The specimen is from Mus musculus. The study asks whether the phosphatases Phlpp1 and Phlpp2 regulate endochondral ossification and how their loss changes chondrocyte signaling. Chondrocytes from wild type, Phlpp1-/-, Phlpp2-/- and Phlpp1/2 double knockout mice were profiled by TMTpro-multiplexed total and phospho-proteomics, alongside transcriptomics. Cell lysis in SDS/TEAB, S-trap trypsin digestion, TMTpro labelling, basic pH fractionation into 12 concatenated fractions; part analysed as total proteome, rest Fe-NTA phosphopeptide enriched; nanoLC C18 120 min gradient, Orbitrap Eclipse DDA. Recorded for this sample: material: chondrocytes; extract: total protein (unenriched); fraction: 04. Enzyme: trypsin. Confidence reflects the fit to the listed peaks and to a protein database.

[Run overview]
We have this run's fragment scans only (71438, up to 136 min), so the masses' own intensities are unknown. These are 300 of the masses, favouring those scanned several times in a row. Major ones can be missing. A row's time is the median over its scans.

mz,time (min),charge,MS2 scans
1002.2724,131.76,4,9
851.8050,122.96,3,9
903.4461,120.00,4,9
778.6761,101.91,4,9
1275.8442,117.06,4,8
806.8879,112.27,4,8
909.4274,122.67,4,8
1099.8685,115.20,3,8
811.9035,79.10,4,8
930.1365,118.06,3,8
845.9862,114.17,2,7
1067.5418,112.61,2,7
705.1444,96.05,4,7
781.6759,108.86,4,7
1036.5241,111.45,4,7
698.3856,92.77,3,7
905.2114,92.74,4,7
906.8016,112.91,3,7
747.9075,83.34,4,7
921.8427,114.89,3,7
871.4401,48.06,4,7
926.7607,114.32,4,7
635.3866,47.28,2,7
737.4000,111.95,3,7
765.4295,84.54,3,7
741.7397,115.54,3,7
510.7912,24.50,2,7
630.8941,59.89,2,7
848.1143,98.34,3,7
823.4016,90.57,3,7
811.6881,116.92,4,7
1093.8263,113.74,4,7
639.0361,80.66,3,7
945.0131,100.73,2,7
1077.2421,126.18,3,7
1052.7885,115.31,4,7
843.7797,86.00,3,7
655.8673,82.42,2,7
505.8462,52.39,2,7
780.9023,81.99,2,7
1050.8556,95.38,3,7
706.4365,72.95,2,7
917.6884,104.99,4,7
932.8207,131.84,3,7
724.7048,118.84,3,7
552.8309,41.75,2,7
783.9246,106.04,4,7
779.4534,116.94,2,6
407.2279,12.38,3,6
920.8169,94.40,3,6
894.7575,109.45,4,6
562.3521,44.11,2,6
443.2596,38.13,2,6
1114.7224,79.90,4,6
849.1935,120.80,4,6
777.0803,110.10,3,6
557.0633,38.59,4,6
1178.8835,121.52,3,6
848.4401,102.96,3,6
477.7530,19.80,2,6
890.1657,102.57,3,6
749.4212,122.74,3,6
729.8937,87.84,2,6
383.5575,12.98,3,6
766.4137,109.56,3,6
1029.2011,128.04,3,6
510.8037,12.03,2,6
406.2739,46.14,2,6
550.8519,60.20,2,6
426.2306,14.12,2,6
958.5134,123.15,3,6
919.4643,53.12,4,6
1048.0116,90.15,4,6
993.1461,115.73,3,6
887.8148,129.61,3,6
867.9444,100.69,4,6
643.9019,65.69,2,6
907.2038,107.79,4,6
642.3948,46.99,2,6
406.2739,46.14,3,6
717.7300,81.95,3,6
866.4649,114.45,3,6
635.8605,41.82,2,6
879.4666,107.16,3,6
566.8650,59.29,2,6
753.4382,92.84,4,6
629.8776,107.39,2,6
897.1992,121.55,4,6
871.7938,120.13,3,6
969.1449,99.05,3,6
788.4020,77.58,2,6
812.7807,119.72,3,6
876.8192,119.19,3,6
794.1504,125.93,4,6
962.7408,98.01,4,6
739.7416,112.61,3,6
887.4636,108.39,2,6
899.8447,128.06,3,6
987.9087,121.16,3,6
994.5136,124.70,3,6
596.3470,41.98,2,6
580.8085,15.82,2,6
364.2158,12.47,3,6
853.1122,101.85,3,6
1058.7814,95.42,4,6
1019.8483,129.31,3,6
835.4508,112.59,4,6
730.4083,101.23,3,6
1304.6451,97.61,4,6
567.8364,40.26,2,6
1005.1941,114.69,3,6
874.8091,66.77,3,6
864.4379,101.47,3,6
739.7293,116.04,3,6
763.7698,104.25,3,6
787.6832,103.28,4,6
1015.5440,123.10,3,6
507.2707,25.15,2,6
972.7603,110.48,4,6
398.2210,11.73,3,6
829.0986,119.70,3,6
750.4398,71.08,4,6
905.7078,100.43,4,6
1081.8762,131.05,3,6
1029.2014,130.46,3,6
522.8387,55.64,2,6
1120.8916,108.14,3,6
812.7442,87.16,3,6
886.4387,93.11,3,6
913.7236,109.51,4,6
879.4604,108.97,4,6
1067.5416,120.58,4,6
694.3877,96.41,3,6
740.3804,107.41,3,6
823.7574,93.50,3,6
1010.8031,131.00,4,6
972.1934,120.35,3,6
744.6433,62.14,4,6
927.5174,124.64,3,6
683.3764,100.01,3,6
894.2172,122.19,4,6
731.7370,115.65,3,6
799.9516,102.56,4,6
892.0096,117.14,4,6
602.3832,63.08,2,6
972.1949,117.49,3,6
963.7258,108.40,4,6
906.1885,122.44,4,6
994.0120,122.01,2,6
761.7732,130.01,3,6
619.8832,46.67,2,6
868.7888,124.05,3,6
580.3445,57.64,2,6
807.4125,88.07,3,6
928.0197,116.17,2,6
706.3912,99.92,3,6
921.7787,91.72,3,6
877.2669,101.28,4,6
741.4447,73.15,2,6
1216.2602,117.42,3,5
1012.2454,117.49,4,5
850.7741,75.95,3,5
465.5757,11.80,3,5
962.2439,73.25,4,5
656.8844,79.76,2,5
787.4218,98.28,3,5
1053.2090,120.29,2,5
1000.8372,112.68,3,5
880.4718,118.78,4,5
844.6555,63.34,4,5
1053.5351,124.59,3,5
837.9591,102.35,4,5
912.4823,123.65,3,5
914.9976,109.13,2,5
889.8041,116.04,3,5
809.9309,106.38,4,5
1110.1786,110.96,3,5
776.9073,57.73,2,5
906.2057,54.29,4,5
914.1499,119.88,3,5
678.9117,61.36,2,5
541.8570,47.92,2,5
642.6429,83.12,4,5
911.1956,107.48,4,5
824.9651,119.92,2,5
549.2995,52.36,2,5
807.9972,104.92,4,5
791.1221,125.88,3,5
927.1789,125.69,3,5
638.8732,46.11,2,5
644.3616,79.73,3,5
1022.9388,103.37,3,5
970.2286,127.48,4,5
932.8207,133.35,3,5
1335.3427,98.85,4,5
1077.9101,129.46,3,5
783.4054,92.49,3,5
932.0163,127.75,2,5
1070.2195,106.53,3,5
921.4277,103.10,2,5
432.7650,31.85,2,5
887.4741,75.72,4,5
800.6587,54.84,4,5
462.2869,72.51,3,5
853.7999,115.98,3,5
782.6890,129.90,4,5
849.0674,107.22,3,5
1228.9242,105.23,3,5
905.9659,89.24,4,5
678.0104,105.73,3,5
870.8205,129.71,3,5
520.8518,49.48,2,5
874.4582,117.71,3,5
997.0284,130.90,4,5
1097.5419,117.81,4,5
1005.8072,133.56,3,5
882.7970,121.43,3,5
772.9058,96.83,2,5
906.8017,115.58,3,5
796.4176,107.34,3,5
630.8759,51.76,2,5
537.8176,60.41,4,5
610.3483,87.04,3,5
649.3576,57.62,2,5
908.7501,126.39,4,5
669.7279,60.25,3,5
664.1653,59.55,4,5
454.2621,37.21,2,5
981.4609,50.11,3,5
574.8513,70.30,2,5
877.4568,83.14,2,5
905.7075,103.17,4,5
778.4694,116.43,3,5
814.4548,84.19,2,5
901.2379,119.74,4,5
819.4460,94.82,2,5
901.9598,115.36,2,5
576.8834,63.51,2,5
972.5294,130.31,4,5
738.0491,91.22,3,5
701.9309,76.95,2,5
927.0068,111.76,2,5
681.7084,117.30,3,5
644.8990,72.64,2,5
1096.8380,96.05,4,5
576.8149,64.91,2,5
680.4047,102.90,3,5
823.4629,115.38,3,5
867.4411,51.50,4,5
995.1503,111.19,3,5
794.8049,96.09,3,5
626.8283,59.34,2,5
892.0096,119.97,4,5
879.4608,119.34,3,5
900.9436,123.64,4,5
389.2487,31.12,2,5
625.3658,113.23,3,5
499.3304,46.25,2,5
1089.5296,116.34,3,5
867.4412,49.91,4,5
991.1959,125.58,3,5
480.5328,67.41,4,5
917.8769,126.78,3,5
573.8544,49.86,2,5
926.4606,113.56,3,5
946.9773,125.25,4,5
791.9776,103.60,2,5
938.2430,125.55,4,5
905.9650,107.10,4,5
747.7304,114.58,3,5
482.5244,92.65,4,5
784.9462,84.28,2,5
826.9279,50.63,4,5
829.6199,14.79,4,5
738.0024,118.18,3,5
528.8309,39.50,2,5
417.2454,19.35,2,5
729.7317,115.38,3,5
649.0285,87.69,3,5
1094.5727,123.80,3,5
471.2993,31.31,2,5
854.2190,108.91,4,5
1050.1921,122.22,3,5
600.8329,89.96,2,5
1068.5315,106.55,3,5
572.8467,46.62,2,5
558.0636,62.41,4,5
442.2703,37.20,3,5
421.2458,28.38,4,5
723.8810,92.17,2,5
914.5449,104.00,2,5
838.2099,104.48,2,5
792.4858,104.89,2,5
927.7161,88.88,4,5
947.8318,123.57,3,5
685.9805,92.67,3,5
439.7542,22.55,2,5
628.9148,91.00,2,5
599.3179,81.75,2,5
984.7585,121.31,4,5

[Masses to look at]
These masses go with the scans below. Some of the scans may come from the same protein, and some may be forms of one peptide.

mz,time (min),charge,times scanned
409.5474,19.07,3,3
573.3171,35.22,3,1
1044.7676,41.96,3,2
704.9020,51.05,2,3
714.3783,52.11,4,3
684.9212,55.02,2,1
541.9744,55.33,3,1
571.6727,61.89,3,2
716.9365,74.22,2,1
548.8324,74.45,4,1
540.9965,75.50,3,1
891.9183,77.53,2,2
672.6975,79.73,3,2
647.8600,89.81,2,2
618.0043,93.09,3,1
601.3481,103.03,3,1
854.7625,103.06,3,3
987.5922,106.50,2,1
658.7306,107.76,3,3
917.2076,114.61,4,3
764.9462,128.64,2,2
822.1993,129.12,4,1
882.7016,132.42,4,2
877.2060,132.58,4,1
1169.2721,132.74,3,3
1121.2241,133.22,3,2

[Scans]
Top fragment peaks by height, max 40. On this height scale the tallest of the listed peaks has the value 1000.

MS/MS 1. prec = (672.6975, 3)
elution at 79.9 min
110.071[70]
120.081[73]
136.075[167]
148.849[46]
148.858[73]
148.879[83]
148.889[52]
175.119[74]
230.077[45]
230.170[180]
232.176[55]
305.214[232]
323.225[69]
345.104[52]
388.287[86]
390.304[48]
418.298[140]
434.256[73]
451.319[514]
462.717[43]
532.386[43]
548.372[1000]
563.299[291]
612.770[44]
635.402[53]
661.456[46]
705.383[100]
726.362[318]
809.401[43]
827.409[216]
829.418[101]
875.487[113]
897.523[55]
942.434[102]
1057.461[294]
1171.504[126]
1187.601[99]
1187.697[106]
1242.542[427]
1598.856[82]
Top hit: [TMTpro]-EEYTDDNALIPK[TMTpro]
Assignment confidence: confident
Other contenders: nothing close
Protein: E3 ubiquitin-protein ligase RBBP6 (Rbbp6, P97868)
Marked peaks: 451.319 y1, 548.372 y2, 661.456 y3, 434.256 b1, 563.299 b2, 726.362 b3, 827.409 b4, 942.434 b5, 1057.461 b6, 1171.504 b7, 1242.542 b8, 809.401 b4-H2O, 230.077 internal DN, 345.104 internal DDN, 136.075 Y immonium, 305.214 intact tag

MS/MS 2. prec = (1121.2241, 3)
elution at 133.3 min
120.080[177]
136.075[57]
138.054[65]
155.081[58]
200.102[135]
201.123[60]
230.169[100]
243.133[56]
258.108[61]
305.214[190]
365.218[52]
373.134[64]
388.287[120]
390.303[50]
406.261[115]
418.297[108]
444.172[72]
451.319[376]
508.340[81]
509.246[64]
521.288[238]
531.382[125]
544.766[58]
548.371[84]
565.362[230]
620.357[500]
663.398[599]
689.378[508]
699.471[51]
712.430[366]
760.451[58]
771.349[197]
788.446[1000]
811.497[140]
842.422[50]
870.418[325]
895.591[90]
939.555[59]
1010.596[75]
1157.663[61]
Top hit: [TMTpro]-TDVC[Trioxidation]VFAAQEDLETMQAFAQVFNK[TMTpro]
Assignment confidence: fairly confident
Other contenders: nothing close
Protein: eIF5-mimic protein 2 (Bzw1, Q9CQC6)
Marked peaks: 451.319 y1, 565.362 y2, 712.430 y3, 811.497 y4, 939.555 y5, 1010.596 y6, 1157.663 y7, 406.261 b1, 521.288 b2, 620.357 b3, 771.349 b4, 870.418 b5, 842.422 a5, 200.102 internal AQ, 243.133 internal LE, 258.108 internal QE, 373.134 internal QED, 444.172 internal AQED, 120.080 F immonium, 305.214 intact tag

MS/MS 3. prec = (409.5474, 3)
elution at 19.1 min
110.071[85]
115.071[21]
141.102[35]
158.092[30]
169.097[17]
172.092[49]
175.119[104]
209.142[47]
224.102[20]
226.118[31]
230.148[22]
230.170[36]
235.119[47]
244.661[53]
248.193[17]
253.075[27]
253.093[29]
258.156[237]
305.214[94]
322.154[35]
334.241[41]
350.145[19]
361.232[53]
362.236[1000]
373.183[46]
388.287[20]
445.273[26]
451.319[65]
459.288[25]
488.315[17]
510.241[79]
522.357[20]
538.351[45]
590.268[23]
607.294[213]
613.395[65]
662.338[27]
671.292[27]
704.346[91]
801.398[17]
Top hit: [TMTpro]-GPPPHDM[Oxidation]R
Assignment confidence: confident
Other contenders: nothing close
Protein: Cleavage stimulation factor subunit 2 (Cstf2, Q8BIQ5)
Marked peaks: 175.119 y1, 322.154 y2, 671.292 y5, 362.236 b1, 459.288 b2, 158.092 y1-NH3, 258.156 y2-CH4SO, 373.183 y3-CH4SO, 510.241 y4-CH4SO, 607.294 y5-CH4SO, 704.346 y6-CH4SO, 801.398 y7-CH4SO, 334.241 a1, 235.119 internal PH, 253.093 internal HD, 350.145 internal PHD, 110.071 H immonium, 305.214 intact tag

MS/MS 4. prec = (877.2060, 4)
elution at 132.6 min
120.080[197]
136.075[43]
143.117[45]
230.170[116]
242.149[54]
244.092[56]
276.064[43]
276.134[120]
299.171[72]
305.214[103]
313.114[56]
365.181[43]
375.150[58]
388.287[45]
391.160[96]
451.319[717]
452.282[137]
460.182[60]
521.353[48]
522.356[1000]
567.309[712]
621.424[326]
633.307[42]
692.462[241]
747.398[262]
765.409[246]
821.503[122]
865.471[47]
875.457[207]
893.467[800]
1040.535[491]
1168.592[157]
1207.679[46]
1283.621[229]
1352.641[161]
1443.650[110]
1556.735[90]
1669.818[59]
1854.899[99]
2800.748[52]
Top hit: [TMTpro]-FDPTQFQDC[Carbamidomethyl]IIQGLTETGTDLEAVAK[TMTpro]
Assignment confidence: confident
Other contenders: nothing close
Protein: eIF5-mimic protein 2 (Bzw1, Q9CQC6)
Marked peaks: 451.319 y1, 522.356 y2, 621.424 y3, 692.462 y4, 821.503 y5, 1207.679 y9, 452.282 b1, 567.309 b2, 765.409 b4, 893.467 b5, 1040.535 b6, 1168.592 b7, 1283.621 b8, 1443.650 b9, 1556.735 b10, 1669.818 b11, 1854.899 b13, 747.398 b4-H2O, 875.457 b5-H2O, 865.471 a5, 242.149 internal IQ, 244.092 internal QD, 276.064 internal DC[Carbamidomethyl], 276.134 internal QF, 299.171 internal IQG, 375.150 internal TGTD, 391.160 internal FQD, 120.080 F immonium, 305.214 intact tag

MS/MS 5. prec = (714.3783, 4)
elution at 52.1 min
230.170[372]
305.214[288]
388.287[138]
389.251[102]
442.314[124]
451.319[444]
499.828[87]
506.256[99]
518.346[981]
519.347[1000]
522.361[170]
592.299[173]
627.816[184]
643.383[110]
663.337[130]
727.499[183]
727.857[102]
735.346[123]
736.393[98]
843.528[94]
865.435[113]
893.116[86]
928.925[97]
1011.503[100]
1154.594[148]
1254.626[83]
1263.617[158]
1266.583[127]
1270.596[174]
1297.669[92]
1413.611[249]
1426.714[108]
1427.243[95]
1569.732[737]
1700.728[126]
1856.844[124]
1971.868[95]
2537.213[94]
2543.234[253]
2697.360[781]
Top hit: [TMTpro]-YREEEATAAEDTADDK[TMTpro]K[TMTpro]
Assignment confidence: confident
Other contenders: nothing close
Protein: Beta-catenin-like protein 1 (Ctnnbl1, Q9CWL8)
Marked peaks: 451.319 y1, 442.314 y2++, 499.828 y3++, 643.383 y6++, 1011.503 b5, 506.256 b5++, 592.299 b7++, 1254.626 b8, 627.816 b8++, 663.337 b9++, 727.857 b10++, 1569.732 b11, 1856.844 b14, 928.925 b14++, 1971.868 b15, 736.393 b3-NH3, 865.435 b4-NH3, 305.214 intact tag

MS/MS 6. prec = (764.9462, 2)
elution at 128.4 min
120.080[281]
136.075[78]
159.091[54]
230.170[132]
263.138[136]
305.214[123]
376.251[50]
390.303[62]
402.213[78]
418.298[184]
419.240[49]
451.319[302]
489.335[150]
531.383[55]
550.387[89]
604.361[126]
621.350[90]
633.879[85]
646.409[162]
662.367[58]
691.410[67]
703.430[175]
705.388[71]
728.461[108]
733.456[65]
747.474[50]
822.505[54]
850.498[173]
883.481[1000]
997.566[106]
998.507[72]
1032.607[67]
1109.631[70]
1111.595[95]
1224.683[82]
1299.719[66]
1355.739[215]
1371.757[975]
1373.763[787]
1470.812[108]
Top hit: [TMTpro]-LLDGFFIRPF
Assignment confidence: confident
Other contenders: nothing close
Protein: E3 ubiquitin-protein ligase NEDD4 (Nedd4, P46935) (or a close relative)
Marked peaks: 263.138 y2, 419.240 y3, 883.481 y7, 998.507 y8, 1111.595 y9, 418.298 b1, 531.383 b2, 646.409 b3, 703.430 b4, 850.498 b5, 997.566 b6, 633.879 b8++, 402.213 y3-NH3, 662.367 y5-NH3, 390.303 a1, 822.505 a5, 120.080 F immonium, 305.214 intact tag

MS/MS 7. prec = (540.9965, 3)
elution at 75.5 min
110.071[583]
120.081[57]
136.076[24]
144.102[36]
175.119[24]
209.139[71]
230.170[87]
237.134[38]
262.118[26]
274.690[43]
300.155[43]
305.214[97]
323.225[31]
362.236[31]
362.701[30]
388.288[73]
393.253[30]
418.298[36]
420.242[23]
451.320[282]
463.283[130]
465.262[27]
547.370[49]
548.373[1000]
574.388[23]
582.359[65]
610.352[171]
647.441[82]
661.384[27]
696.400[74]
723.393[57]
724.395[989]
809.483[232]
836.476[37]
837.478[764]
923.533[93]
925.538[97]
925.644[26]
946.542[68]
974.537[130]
Top hit: [TMTpro]-GTFNIHVPK[TMTpro]
Assignment confidence: confident
Other contenders: nothing close
Protein: Embigin (Emb, P21995)
Marked peaks: 451.320 y1, 548.373 y2, 274.690 y2++, 647.441 y3, 362.236 b1, 463.283 b2, 610.352 b3, 724.395 b4, 837.478 b5, 974.537 b6, 582.359 a3, 696.400 a4, 809.483 a5, 946.542 a6, 209.139 internal HV-CO, 237.134 internal HV, 262.118 internal FN, 110.071 H immonium, 120.081 F immonium, 305.214 intact tag

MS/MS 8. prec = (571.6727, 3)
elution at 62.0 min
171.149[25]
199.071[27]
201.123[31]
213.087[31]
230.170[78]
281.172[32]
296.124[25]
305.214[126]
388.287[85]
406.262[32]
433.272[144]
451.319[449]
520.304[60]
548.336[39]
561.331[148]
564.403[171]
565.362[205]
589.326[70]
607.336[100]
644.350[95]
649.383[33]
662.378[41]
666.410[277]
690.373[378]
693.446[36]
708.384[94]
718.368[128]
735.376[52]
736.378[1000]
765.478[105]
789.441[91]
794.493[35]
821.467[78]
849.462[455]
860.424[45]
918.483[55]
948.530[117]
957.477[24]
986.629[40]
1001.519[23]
Top hit: [TMTpro]-TGGSEIVVTNK[TMTpro]
Assignment confidence: confident
Other contenders: nothing close
Protein: E3 ubiquitin-protein ligase NEDD4 (Nedd4, P46935)
Marked peaks: 451.319 y1, 565.362 y2, 666.410 y3, 765.478 y4, 406.262 b1, 520.304 b3, 607.336 b4, 736.378 b5, 849.462 b6, 948.530 b7, 548.336 y2-NH3, 649.383 y3-NH3, 589.326 b4-H2O, 718.368 b5-H2O, 708.384 a5, 821.467 a6, 201.123 internal VT, 305.214 intact tag
Likely also present: [TMTpro]-QQEVETELK[TMTpro]/3 at m/z 571.33, with 561.331 b2, 564.403 y2, 690.373 b3, 693.446 y3, 789.441 b4, 794.493 y4, 918.483 b5

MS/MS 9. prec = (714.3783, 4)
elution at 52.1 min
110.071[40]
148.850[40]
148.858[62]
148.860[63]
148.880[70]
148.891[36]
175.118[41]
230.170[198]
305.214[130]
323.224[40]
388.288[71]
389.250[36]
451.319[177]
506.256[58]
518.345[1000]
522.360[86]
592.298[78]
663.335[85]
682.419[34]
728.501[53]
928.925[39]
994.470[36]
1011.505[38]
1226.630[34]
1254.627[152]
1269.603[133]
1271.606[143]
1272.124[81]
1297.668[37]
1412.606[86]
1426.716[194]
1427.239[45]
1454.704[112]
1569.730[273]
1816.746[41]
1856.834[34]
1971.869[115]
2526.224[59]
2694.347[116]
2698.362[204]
The same precursor as scan 5 and at about the same time. Shared peaks include scan 5's b7++, b8, b9++, b11, b14, b14++, b15 and y1.
Top hit: [TMTpro]-YREEEATAAEDTADDK[TMTpro]K[TMTpro]
Assignment confidence: confident
Other contenders: nothing close
Protein: Beta-catenin-like protein 1 (Ctnnbl1, Q9CWL8)
Marked peaks: 451.319 y1, 1011.505 b5, 506.256 b5++, 592.298 b7++, 1254.627 b8, 663.335 b9++, 1454.704 b10, 1569.730 b11, 1856.834 b14, 928.925 b14++, 1971.869 b15, 994.470 b5-NH3, 1226.630 a8, 1426.716 a10, 305.214 intact tag

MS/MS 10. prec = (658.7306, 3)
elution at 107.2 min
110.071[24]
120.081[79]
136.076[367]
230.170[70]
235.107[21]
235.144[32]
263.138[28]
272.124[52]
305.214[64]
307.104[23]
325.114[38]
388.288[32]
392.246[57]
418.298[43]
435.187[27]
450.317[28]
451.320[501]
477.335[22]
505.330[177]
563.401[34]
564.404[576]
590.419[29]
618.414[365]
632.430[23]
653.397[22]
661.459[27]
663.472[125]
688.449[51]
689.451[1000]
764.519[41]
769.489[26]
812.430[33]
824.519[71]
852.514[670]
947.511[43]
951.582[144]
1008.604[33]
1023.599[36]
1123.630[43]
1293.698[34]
Top hit: [TMTpro]-SLIAYVGDSTVLK[TMTpro]
Assignment confidence: confident
Other contenders: nothing close
Protein: Embigin (Emb, P21995)
Marked peaks: 451.320 y1, 564.404 y2, 663.472 y3, 764.519 y4, 1023.599 y7, 392.246 b1, 505.330 b2, 618.414 b3, 689.451 b4, 852.514 b5, 951.582 b6, 1008.604 b7, 1123.630 b8, 1293.698 b10-H2O, 477.335 a2, 590.419 a3, 661.459 a4, 824.519 a5, 235.107 internal AY, 235.144 internal YV-CO, 263.138 internal YV, 272.124 internal VGD, 435.187 internal YVGD, 136.076 Y immonium, 305.214 intact tag

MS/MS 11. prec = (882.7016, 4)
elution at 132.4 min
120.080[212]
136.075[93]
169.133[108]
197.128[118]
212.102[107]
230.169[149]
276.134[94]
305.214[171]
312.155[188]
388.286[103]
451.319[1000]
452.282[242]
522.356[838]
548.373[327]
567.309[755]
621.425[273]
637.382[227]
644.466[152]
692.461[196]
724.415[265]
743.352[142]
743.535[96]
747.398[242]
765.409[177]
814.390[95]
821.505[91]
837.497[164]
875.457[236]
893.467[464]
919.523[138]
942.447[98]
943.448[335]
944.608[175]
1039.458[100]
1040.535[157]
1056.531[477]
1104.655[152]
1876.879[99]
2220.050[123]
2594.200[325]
Top hit: [TMTpro]-FDPTQFQDC[Carbamidomethyl]IIQGLTETGTDLEAVAK[TMTpro] with a sodium ion in place of a proton (+21.982 Da); the site is not settled
Assignment confidence: tentative
Other contenders: nothing close
Protein: eIF5-mimic protein 2 (Bzw1, Q9CQC6), if the peptide is right
Marked peaks: 451.319 y1, 522.356 y2, 621.425 y3, 692.461 y4, 821.505 y5, 452.282 b1, 567.309 b2, 765.409 b4, 893.467 b5, 1040.535 b6, 2220.050 b16, 2594.200 b20, 747.398 b4-H2O, 875.457 b5-H2O, 276.134 internal QF, 120.080 F immonium, 305.214 intact tag

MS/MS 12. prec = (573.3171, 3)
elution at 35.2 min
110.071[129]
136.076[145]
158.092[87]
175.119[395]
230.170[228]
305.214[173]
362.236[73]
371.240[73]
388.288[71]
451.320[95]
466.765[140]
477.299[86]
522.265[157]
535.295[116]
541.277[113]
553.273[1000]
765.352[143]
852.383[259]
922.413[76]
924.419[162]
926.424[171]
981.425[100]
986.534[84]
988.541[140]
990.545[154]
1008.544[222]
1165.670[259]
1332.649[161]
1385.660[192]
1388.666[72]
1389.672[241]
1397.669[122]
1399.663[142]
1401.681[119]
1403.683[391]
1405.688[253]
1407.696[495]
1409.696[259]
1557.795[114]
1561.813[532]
Top hit: [TMTpro]-K[TMTpro]ESPDYSQR
Assignment confidence: confident
Other contenders: nothing close
Protein: Cysteine sulfinic acid decarboxylase (Csad, Q9DBE0)
Marked peaks: 175.119 y1, 553.273 y4, 765.352 y6, 852.383 y7, 981.425 y8, 477.299 b3++, 1165.670 b5, 158.092 y1-NH3, 136.076 Y immonium, 305.214 intact tag

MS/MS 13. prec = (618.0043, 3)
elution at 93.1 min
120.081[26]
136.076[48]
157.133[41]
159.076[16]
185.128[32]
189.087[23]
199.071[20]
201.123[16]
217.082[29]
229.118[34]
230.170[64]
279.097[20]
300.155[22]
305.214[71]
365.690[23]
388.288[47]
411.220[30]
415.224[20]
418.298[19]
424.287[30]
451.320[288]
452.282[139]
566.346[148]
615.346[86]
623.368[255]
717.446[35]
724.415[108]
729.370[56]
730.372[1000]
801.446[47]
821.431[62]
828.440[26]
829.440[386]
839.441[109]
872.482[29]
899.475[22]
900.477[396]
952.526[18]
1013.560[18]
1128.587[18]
Top hit: [TMTpro]-FYDVALDTGDK[TMTpro]
Assignment confidence: confident
Other contenders: nothing close
Protein: Cysteine sulfinic acid decarboxylase (Csad, Q9DBE0)
Marked peaks: 451.320 y1, 566.346 y2, 623.368 y3, 724.415 y4, 839.441 y5, 952.526 y6, 452.282 b1, 615.346 b2, 730.372 b3, 829.440 b4, 900.477 b5, 1013.560 b6, 1128.587 b7, 821.431 y5-H2O, 411.220 y5-H2O++, 424.287 a1, 801.446 a4, 872.482 a5, 157.133 internal AL-CO, 159.076 internal TG, 185.128 internal AL, 189.087 internal DT-CO, 199.071 internal DT-H2O, 201.123 internal LD-CO, 217.082 internal DT, 229.118 internal LD, 279.097 internal YD, 300.155 internal ALD, 120.081 F immonium, 136.076 Y immonium, 305.214 intact tag

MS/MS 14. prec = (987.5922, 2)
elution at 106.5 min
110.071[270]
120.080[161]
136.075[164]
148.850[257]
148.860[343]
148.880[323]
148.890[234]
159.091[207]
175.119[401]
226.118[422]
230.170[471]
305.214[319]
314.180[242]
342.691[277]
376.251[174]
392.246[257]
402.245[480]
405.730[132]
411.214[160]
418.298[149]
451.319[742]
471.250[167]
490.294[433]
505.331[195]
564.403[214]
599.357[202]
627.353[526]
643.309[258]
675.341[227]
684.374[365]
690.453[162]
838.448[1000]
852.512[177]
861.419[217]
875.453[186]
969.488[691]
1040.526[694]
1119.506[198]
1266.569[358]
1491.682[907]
The same neutral mass as scan 10, in a different charge state. Shared peaks include that scan's b1, b2, b5, y1 and y2.
Top hit: [TMTpro]-SLIAYVGDSTVLK[TMTpro]
Assignment confidence: fairly confident
Other contenders: nothing close
Protein: Embigin (Emb, P21995)
Marked peaks: 451.319 y1, 564.403 y2, 392.246 b1, 505.331 b2, 852.512 b5, 136.075 Y immonium, 305.214 intact tag
Likely also present: [TMTpro]-ANHGPGMAMNWPQFEEWSADLNR/3 at m/z 988.13, with 175.119 y1, 402.245 y3, 490.294 b2, 627.353 b3, 675.341 y6, 684.374 b4, 838.448 b6, 861.419 y7, 969.488 b7, 1040.526 b8, 1119.506 y9, 1266.569 y10, 1491.682 y12

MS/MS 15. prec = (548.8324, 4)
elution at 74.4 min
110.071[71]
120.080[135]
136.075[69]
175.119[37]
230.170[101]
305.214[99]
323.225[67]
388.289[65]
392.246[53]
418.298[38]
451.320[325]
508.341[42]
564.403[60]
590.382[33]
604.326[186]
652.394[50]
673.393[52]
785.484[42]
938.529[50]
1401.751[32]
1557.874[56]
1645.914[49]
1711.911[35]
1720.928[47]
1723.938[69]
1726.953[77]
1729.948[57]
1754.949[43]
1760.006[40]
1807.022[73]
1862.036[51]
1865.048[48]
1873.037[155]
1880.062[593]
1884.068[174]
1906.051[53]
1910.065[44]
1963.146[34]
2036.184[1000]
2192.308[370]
Top hit: [TMTpro]-K[TMTpro]EELVAEQAIK[TMTpro], carrying a sodium ion in place of a proton (+21.982 Da) at an undetermined site
Assignment confidence: tentative
Other contenders: nothing close
Protein: eIF5-mimic protein 2 (Bzw1, Q9CQC6) (or a close relative), if the peptide is right
Marked peaks: 451.320 y1, 564.403 y2, 1557.874 b8, 2192.308 p, 305.214 intact tag

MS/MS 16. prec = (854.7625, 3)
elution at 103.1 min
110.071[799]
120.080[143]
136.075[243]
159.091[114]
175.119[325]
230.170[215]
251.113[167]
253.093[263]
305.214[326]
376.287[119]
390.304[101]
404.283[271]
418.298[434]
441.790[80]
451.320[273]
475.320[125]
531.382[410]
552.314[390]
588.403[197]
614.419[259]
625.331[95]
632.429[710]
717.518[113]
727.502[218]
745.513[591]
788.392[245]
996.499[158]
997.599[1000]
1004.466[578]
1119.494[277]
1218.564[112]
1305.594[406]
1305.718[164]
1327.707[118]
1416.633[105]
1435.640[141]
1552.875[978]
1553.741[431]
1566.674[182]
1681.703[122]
Top hit: [TMTpro]-LITLHDMESVDSEYYSSLR
Assignment confidence: confident
Other contenders: nothing close
Protein: E3 ubiquitin-protein ligase NEDD4 (Nedd4, P46935)
Marked peaks: 175.119 y1, 625.331 y5, 788.392 y6, 1004.466 y8, 1119.494 y9, 1218.564 y10, 1305.594 y11, 418.298 b1, 531.382 b2, 632.429 b3, 745.513 b4, 441.790 b5++, 997.599 b6, 1416.633 y12-H2O, 614.419 b3-H2O, 727.502 b4-H2O, 390.304 a1, 717.518 a4, 253.093 internal HD, 110.071 H immonium, 136.075 Y immonium, 305.214 intact tag

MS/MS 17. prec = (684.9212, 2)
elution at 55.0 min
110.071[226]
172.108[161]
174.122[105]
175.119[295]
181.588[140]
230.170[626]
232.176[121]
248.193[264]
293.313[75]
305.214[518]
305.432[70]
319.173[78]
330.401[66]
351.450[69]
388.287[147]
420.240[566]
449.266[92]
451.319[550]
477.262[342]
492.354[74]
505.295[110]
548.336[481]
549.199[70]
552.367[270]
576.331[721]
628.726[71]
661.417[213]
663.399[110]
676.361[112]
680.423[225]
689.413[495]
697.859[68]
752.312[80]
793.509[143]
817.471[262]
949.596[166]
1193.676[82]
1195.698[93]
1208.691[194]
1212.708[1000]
Top hit: [TMTpro]-DGVIQTK[TMTpro]
Assignment confidence: confident
Other contenders: nothing close
Protein: Oxysterol-binding protein-related protein 8 (Osbpl8, B9EJ86)
Marked peaks: 451.319 y1, 552.367 y2, 680.423 y3, 793.509 y4, 949.596 y6, 420.240 b1, 477.262 b2, 576.331 b3, 689.413 b4, 817.471 b5, 663.399 y3-NH3, 449.266 a2, 548.336 a3, 661.417 a4, 305.214 intact tag

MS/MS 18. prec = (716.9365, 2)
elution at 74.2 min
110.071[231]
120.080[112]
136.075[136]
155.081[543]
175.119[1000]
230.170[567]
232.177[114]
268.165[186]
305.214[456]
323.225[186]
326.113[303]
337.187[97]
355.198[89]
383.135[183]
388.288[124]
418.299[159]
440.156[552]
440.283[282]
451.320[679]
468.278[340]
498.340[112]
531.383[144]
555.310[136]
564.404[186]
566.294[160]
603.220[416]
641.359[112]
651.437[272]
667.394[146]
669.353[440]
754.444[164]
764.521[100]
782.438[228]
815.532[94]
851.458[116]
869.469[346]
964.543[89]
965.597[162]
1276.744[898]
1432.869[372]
Top hit: [TMTpro]-YSNLSLK[TMTpro]
Assignment confidence: confident
Other contenders: nothing close
Protein: Embigin (Emb, P21995)
Marked peaks: 451.320 y1, 564.404 y2, 651.437 y3, 764.521 y4, 965.597 y6, 468.278 b1, 555.310 b2, 669.353 b3, 782.438 b4, 869.469 b5, 851.458 b5-H2O, 964.543 b6-H2O, 440.283 a1, 641.359 a3, 754.444 a4, 1432.869 p, 136.075 Y immonium, 305.214 intact tag

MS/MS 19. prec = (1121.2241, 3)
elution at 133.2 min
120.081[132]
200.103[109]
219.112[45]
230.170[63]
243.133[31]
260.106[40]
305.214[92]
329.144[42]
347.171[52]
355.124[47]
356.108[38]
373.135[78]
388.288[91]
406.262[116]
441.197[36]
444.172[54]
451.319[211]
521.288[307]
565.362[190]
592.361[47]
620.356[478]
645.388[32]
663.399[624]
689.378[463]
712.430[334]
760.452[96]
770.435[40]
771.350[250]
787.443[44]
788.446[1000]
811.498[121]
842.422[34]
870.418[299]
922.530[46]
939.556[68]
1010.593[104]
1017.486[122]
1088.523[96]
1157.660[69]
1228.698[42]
Same precursor as scan 2 and at about the same time. The peaks in common include that scan's b5, y1, y2, y3, y4, y5, y6 and y7.
Top hit: [TMTpro]-TDVC[Trioxidation]VFAAQEDLETMQAFAQVFNK[TMTpro]
Assignment confidence: fairly confident
Other contenders: nothing close
Protein: eIF5-mimic protein 2 (Bzw1, Q9CQC6)
Marked peaks: 451.319 y1, 565.362 y2, 712.430 y3, 811.498 y4, 939.556 y5, 1010.593 y6, 1157.660 y7, 1228.698 y8, 406.262 b1, 521.288 b2, 620.356 b3, 771.350 b4, 870.418 b5, 1017.486 b6, 1088.523 b7, 922.530 y5-NH3, 592.361 a3, 842.422 a5, 200.103 internal AQ, 219.112 internal FA, 243.133 internal LE, 260.106 internal MQ, 329.144 internal AQE, 347.171 internal QAF, 355.124 internal QED-H2O, 373.135 internal QED, 444.172 internal AQED, 120.081 F immonium, 305.214 intact tag

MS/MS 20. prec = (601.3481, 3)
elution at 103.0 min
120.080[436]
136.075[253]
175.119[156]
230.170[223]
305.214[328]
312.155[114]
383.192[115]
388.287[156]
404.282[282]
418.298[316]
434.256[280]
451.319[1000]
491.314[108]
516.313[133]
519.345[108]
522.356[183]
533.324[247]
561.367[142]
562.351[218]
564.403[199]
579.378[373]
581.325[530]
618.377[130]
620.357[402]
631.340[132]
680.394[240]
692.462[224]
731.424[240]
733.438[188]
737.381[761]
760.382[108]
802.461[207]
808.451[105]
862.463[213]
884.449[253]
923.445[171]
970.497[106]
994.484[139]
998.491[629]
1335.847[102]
Top hit: no confident match

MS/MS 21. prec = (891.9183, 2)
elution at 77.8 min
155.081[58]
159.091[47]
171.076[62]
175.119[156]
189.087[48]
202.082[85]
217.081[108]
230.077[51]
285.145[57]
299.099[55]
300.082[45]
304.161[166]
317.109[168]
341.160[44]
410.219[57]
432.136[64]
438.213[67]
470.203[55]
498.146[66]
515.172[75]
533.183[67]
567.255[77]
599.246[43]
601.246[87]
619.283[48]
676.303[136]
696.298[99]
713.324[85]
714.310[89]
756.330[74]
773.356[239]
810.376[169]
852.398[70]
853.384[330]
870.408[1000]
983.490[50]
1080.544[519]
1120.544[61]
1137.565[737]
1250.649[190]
Top hit: TDSNDLGPLPPGWEER
Assignment confidence: confident
Other contenders: nothing close
Protein: E3 ubiquitin-protein ligase NEDD4 (Nedd4, P46935)
Marked peaks: 175.119 y1, 304.161 y2, 619.283 y4, 676.303 y5, 773.356 y6, 870.408 y7, 983.490 y8, 1080.544 y9, 1137.565 y10, 1250.649 y11, 217.081 b2, 533.183 b5, 756.330 y6-NH3, 852.398 y7-H2O, 853.384 y7-NH3, 1120.544 y10-NH3, 515.172 b5-H2O, 189.087 a2, 155.081 internal GP, 202.082 internal SN, 230.077 internal ND, 299.099 internal DSN-H2O, 317.109 internal DSN, 341.160 internal PGW, 432.136 internal DSND, 438.213 internal PPGW, 470.203 internal PGWE, 567.255 internal PPGWE, 599.246 internal PGWEE, 696.298 internal PPGWEE, 159.091 W immonium

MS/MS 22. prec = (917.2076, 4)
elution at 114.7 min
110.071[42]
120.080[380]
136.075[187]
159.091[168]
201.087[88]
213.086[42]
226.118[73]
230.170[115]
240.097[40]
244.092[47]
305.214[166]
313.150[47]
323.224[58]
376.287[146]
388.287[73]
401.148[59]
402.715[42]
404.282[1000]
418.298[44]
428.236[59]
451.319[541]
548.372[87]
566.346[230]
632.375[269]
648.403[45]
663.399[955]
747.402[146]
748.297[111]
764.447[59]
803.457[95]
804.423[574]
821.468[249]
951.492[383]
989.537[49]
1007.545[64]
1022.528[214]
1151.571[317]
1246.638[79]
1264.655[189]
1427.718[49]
Top hit: [TMTpro]-VPMN[Deamidated]GFAELYGSNGPQSFTVEQWGTPDK[TMTpro]
Assignment confidence: confident
Other contenders: nothing close
Protein: E3 ubiquitin-protein ligase NEDD4 (Nedd4, P46935)
Marked peaks: 451.319 y1, 566.346 y2, 663.399 y3, 764.447 y4, 821.468 y5, 1007.545 y6, 404.282 b1, 632.375 b3, 747.402 b4, 804.423 b5, 951.492 b6, 1022.528 b7, 1151.571 b8, 1264.655 b9, 1427.718 b10, 803.457 y5-H2O, 989.537 y6-H2O, 1246.638 b9-H2O, 376.287 a1, 201.087 internal AE, 213.086 internal PD, 226.118 internal PQ, 313.150 internal PQS, 401.148 internal PMN[Deamidated]G, 120.080 F immonium, 136.075 Y immonium, 159.091 W immonium, 305.214 intact tag

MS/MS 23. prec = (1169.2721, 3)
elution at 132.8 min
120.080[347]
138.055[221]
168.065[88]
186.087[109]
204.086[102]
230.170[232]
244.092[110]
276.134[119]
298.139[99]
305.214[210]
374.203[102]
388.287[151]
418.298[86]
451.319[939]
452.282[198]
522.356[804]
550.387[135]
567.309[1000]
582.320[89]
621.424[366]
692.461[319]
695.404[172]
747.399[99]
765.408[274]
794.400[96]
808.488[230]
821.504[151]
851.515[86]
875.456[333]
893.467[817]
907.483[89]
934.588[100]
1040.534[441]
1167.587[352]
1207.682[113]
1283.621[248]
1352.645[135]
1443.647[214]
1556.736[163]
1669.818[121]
Same neutral mass as scan 4, in a different charge state and at about the same time. The peaks in common include that scan's b10, b11, y1, y2, y3, y4, y5 and y9.
Top hit: [TMTpro]-FDPTQFQDC[Carbamidomethyl]IIQGLTETGTDLEAVAK[TMTpro]
Assignment confidence: confident
Other contenders: nothing close
Protein: eIF5-mimic protein 2 (Bzw1, Q9CQC6)
Marked peaks: 451.319 y1, 522.356 y2, 621.424 y3, 692.461 y4, 821.504 y5, 934.588 y6, 1207.682 y9, 452.282 b1, 567.309 b2, 765.408 b4, 893.467 b5, 1040.534 b6, 1283.621 b8, 1443.647 b9, 1556.736 b10, 1669.818 b11, 747.399 b4-H2O, 875.456 b5-H2O, 186.087 internal QG, 244.092 internal QD, 276.134 internal QF, 120.080 F immonium, 305.214 intact tag

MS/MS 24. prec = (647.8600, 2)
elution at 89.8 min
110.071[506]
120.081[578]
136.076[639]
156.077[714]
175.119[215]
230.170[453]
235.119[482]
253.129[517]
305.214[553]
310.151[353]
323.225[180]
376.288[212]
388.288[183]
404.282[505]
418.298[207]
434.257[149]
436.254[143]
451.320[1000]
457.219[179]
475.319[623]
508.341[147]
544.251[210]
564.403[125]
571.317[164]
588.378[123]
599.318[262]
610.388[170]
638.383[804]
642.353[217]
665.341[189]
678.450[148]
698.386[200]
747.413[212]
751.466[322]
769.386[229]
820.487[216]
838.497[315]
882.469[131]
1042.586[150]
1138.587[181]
Top hit: [TMTpro]-VAYISFGPH
Assignment confidence: confident
Other contenders: nothing close
Protein: Large ribosomal subunit protein eL14 (Rpl14, Q9CR57)
Marked peaks: 156.077 y1, 253.129 y2, 310.151 y3, 457.219 y4, 544.251 y5, 404.282 b1, 475.319 b2, 638.383 b3, 751.466 b4, 838.497 b5, 1042.586 b7, 235.119 y2-H2O, 820.487 b5-H2O, 376.288 a1, 610.388 a3, 110.071 H immonium, 120.081 F immonium, 136.076 Y immonium, 305.214 intact tag

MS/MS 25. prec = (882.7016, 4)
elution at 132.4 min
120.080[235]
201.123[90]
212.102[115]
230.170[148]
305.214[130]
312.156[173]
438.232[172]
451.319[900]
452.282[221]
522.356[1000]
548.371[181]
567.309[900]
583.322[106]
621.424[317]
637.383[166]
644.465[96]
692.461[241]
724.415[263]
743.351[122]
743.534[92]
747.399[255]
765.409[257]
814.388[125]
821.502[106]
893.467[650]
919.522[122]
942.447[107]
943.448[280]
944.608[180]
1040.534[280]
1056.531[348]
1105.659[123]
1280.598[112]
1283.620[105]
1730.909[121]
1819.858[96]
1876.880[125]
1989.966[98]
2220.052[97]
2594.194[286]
Compared with scan 4, the neutral mass is about 21.98 Da heavier. Recurring here: that scan's b4, b5, b6, y1, y2, y3, y4 and y5. Moved by the same mass: that scan's b13 to 1876.880.
Top hit: [TMTpro]-FDPTQFQDC[Carbamidomethyl]IIQGLTETGTDLEAVAK[TMTpro] and a sodium ion in place of a proton (+21.982 Da), position not fixed by the fragments
Assignment confidence: fairly confident
Other contenders: nothing close
Protein: eIF5-mimic protein 2 (Bzw1, Q9CQC6)
Marked peaks: 451.319 y1, 522.356 y2, 621.424 y3, 692.461 y4, 821.502 y5, 452.282 b1, 567.309 b2, 765.409 b4, 893.467 b5, 1040.534 b6, 1819.858 b12, 1876.880 b13, 1989.966 b14, 2220.052 b16, 2594.194 b20, 747.399 b4-H2O, 120.080 F immonium, 305.214 intact tag

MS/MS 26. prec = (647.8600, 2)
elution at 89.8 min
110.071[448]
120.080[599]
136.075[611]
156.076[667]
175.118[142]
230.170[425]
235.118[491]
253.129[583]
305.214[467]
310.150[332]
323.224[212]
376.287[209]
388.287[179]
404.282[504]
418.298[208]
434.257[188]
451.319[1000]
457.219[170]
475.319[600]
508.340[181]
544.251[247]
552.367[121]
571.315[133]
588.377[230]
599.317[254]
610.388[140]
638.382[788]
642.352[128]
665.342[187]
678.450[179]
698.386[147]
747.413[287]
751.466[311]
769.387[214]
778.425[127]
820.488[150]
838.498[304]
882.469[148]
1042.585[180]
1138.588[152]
Same precursor as scan 24 and at about the same time. Shared peaks include scan 24's b4, b5, b7, y1, y2, y3, y4 and y5.
Top hit: [TMTpro]-VAYISFGPH
Assignment confidence: confident
Other contenders: nothing close
Protein: Large ribosomal subunit protein eL14 (Rpl14, Q9CR57)
Marked peaks: 156.076 y1, 253.129 y2, 310.150 y3, 457.219 y4, 544.251 y5, 404.282 b1, 475.319 b2, 638.382 b3, 751.466 b4, 838.498 b5, 1042.585 b7, 235.118 y2-H2O, 820.488 b5-H2O, 376.287 a1, 610.388 a3, 110.071 H immonium, 120.080 F immonium, 136.075 Y immonium, 305.214 intact tag

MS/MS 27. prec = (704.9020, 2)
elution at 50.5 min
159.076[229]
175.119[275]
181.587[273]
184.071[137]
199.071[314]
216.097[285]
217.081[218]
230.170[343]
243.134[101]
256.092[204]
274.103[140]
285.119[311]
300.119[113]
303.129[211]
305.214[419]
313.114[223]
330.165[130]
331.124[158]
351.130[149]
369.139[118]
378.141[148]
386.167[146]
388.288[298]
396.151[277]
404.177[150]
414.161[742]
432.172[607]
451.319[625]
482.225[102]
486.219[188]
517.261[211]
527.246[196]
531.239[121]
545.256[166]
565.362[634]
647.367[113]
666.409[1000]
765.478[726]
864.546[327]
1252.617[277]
Against scan 8, this peptide measures about 304.21 Da lighter. Shared peaks include that scan's y1, y2, y3 and y4. Moved by the same mass: that scan's b3 to 216.097, b4 to 303.129, b5 to 432.172, b6 to 545.256.
Top hit: TGGSEIVVTNK[TMTpro]
Assignment confidence: confident
Other contenders: nothing close
Protein: E3 ubiquitin-protein ligase NEDD4 (Nedd4, P46935)
Marked peaks: 451.319 y1, 565.362 y2, 666.409 y3, 765.478 y4, 864.546 y5, 159.076 b2, 216.097 b3, 303.129 b4, 432.172 b5, 545.256 b6, 285.119 b4-H2O, 414.161 b5-H2O, 527.246 b6-H2O, 404.177 a5, 517.261 a6, 199.071 internal SE-H2O, 217.081 internal SE, 243.134 internal EI, 256.092 internal GSE-H2O, 274.103 internal GSE, 330.165 internal SEI, 331.124 internal GGSE, 305.214 intact tag

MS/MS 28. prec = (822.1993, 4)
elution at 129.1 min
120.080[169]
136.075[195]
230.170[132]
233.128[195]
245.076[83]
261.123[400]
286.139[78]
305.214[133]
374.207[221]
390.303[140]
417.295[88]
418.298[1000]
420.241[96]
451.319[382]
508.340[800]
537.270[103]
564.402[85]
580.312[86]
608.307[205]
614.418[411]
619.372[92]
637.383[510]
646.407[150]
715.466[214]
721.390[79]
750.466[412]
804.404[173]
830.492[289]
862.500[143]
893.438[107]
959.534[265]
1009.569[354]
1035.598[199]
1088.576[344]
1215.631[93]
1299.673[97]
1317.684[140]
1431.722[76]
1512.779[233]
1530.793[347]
Top hit: [TMTpro]-IPVTDEEQTNVPYIYAIGDILEGK[TMTpro]
Assignment confidence: confident
Other contenders: nothing close
Protein: Thioredoxin reductase 1, cytoplasmic (Txnrd1, Q9JMH6)
Marked peaks: 451.319 y1, 508.340 y2, 637.383 y3, 750.466 y4, 1035.598 y7, 418.298 b1, 614.418 b3, 715.466 b4, 830.492 b5, 959.534 b6, 1088.576 b7, 1317.684 b9, 1431.722 b10, 1530.793 b11, 619.372 y3-H2O, 1299.673 b9-H2O, 1512.779 b11-H2O, 390.303 a1, 233.128 internal PY-CO, 245.076 internal DE, 261.123 internal PY, 286.139 internal IGD, 374.207 internal PYI, 537.270 internal PYIY, 608.307 internal PYIYA, 721.390 internal PYIYAI, 136.075 Y immonium, 305.214 intact tag

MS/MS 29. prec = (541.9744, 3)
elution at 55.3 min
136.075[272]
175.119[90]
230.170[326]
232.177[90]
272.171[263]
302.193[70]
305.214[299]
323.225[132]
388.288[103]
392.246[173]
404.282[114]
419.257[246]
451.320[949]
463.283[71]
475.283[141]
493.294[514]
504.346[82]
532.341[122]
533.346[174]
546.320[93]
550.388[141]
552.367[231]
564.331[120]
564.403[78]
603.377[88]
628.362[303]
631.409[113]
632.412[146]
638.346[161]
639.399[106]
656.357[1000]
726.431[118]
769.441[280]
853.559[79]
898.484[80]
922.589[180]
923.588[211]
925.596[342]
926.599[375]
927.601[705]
Top hit: [TMTpro]-STYIESSTK[TMTpro]
Assignment confidence: confident
Other contenders: nothing close
Protein: Putative lipid scramblase CLPTM1 (Clptm1, Q8VBZ3)
Marked peaks: 451.320 y1, 552.367 y2, 639.399 y3, 726.431 y4, 392.246 b1, 493.294 b2, 656.357 b3, 769.441 b4, 898.484 b5, 475.283 b2-H2O, 638.346 b3-H2O, 628.362 a3, 136.075 Y immonium, 305.214 intact tag

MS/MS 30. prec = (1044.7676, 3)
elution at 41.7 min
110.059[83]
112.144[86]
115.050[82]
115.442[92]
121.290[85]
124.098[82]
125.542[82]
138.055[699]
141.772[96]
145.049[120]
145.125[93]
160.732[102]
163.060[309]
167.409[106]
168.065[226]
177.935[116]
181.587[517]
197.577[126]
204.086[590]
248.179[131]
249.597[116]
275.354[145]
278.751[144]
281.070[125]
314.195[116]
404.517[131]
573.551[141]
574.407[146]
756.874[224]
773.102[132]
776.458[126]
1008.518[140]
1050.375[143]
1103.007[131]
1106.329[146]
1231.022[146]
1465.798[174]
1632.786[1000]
Top hit: none found

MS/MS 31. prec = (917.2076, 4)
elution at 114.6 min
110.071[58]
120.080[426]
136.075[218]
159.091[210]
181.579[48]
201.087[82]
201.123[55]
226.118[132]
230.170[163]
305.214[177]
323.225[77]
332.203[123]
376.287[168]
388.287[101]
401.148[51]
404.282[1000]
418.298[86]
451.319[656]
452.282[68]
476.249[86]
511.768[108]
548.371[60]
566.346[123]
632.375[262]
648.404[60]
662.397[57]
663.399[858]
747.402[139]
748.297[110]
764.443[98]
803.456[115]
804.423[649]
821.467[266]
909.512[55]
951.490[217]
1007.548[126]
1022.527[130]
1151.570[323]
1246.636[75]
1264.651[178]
Same precursor as scan 22 and at about the same time. Shared peaks include scan 22's b8, b9, y1, y2, y3, y4, y5 and y6.
Top hit: [TMTpro]-VPMN[Deamidated]GFAELYGSNGPQSFTVEQWGTPDK[TMTpro]
Assignment confidence: confident
Other contenders: nothing close
Protein: E3 ubiquitin-protein ligase NEDD4 (Nedd4, P46935)
Marked peaks: 451.319 y1, 566.346 y2, 663.399 y3, 332.203 y3++, 764.443 y4, 821.467 y5, 1007.548 y6, 404.282 b1, 632.375 b3, 747.402 b4, 804.423 b5, 951.490 b6, 1022.527 b7, 1151.570 b8, 1264.651 b9, 803.456 y5-H2O, 1246.636 b9-H2O, 376.287 a1, 201.087 internal AE, 201.123 internal TV, 226.118 internal PQ, 401.148 internal PMN[Deamidated]G, 120.080 F immonium, 136.075 Y immonium, 159.091 W immonium, 305.214 intact tag

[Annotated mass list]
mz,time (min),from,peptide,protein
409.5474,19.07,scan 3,[TMTpro]-GPPPHDM[Oxidation]R,Cstf2
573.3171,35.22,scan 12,[TMTpro]-K[TMTpro]ESPDYSQR,Csad
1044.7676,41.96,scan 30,unknown,-
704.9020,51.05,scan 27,TGGSEIVVTNK[TMTpro],Nedd4
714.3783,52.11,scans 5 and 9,[TMTpro]-YREEEATAAEDTADDK[TMTpro]K[TMTpro],Ctnnbl1
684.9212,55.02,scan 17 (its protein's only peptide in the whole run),[TMTpro]-DGVIQTK[TMTpro],Osbpl8 (rests on one peptide)
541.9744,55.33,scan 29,[TMTpro]-STYIESSTK[TMTpro],Clptm1
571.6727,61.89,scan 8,[TMTpro]-TGGSEIVVTNK[TMTpro],Nedd4
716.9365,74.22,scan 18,[TMTpro]-YSNLSLK[TMTpro],Emb
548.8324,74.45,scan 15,[TMTpro]-K[TMTpro]EELVAEQAIK[TMTpro] with a sodium ion in place of a proton (+21.982 Da) (unlocalised) (only a guess),"Bzw1 (or a close relative), if the peptide is right"
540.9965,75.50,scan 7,[TMTpro]-GTFNIHVPK[TMTpro],Emb
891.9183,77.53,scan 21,TDSNDLGPLPPGWEER,Nedd4
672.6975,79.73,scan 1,[TMTpro]-EEYTDDNALIPK[TMTpro],Rbbp6
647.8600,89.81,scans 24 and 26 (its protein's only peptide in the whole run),[TMTpro]-VAYISFGPH,Rpl14 (rests on one peptide)
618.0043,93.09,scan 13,[TMTpro]-FYDVALDTGDK[TMTpro],Csad
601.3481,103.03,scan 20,unknown,-
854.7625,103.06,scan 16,[TMTpro]-LITLHDMESVDSEYYSSLR,Nedd4
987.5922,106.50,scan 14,[TMTpro]-SLIAYVGDSTVLK[TMTpro],Emb
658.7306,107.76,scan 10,[TMTpro]-SLIAYVGDSTVLK[TMTpro],Emb
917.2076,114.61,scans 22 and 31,[TMTpro]-VPMN[Deamidated]GFAELYGSNGPQSFTVEQWGTPDK[TMTpro],Nedd4
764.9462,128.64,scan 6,[TMTpro]-LLDGFFIRPF,Nedd4 (or a close relative)
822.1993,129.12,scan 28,[TMTpro]-IPVTDEEQTNVPYIYAIGDILEGK[TMTpro],Txnrd1
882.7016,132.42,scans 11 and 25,[TMTpro]-FDPTQFQDC[Carbamidomethyl]IIQGLTETGTDLEAVAK[TMTpro] with a sodium ion in place of a proton (+21.982 Da) (unlocalised),Bzw1
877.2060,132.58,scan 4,[TMTpro]-FDPTQFQDC[Carbamidomethyl]IIQGLTETGTDLEAVAK[TMTpro],Bzw1
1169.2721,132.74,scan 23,[TMTpro]-FDPTQFQDC[Carbamidomethyl]IIQGLTETGTDLEAVAK[TMTpro],Bzw1
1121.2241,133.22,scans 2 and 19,[TMTpro]-TDVC[Trioxidation]VFAAQEDLETMQAFAQVFNK[TMTpro],Bzw1

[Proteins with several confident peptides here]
- Scans 2, 4, 19, 23 and 25: 2 peptides of eIF5-mimic protein 2 (Bzw1, Q9CQC6). These scans cover residues 27-52 and 93-116 of its 419 residues. Scans 11 and 15 may belong here too.
- Scans 6, 8, 16, 21, 22, 27 and 31: 5 peptides of E3 ubiquitin-protein ligase NEDD4 (Nedd4, P46935). These scans cover residues 454-469, 638-647, 655-673, 704-714 and 820-847 of its 887 residues. 1 of the peptides could also come from a close relative.
- Scans 7, 10, 14 and 18: 3 peptides of Embigin (Emb, P21995). These scans cover residues 53-59, 154-162 and 169-181 of its 330 residues.
- Scans 12 and 13: 2 peptides of Cysteine sulfinic acid decarboxylase (Csad, Q9DBE0). These scans cover residues 342-352 and 425-433 of its 493 residues.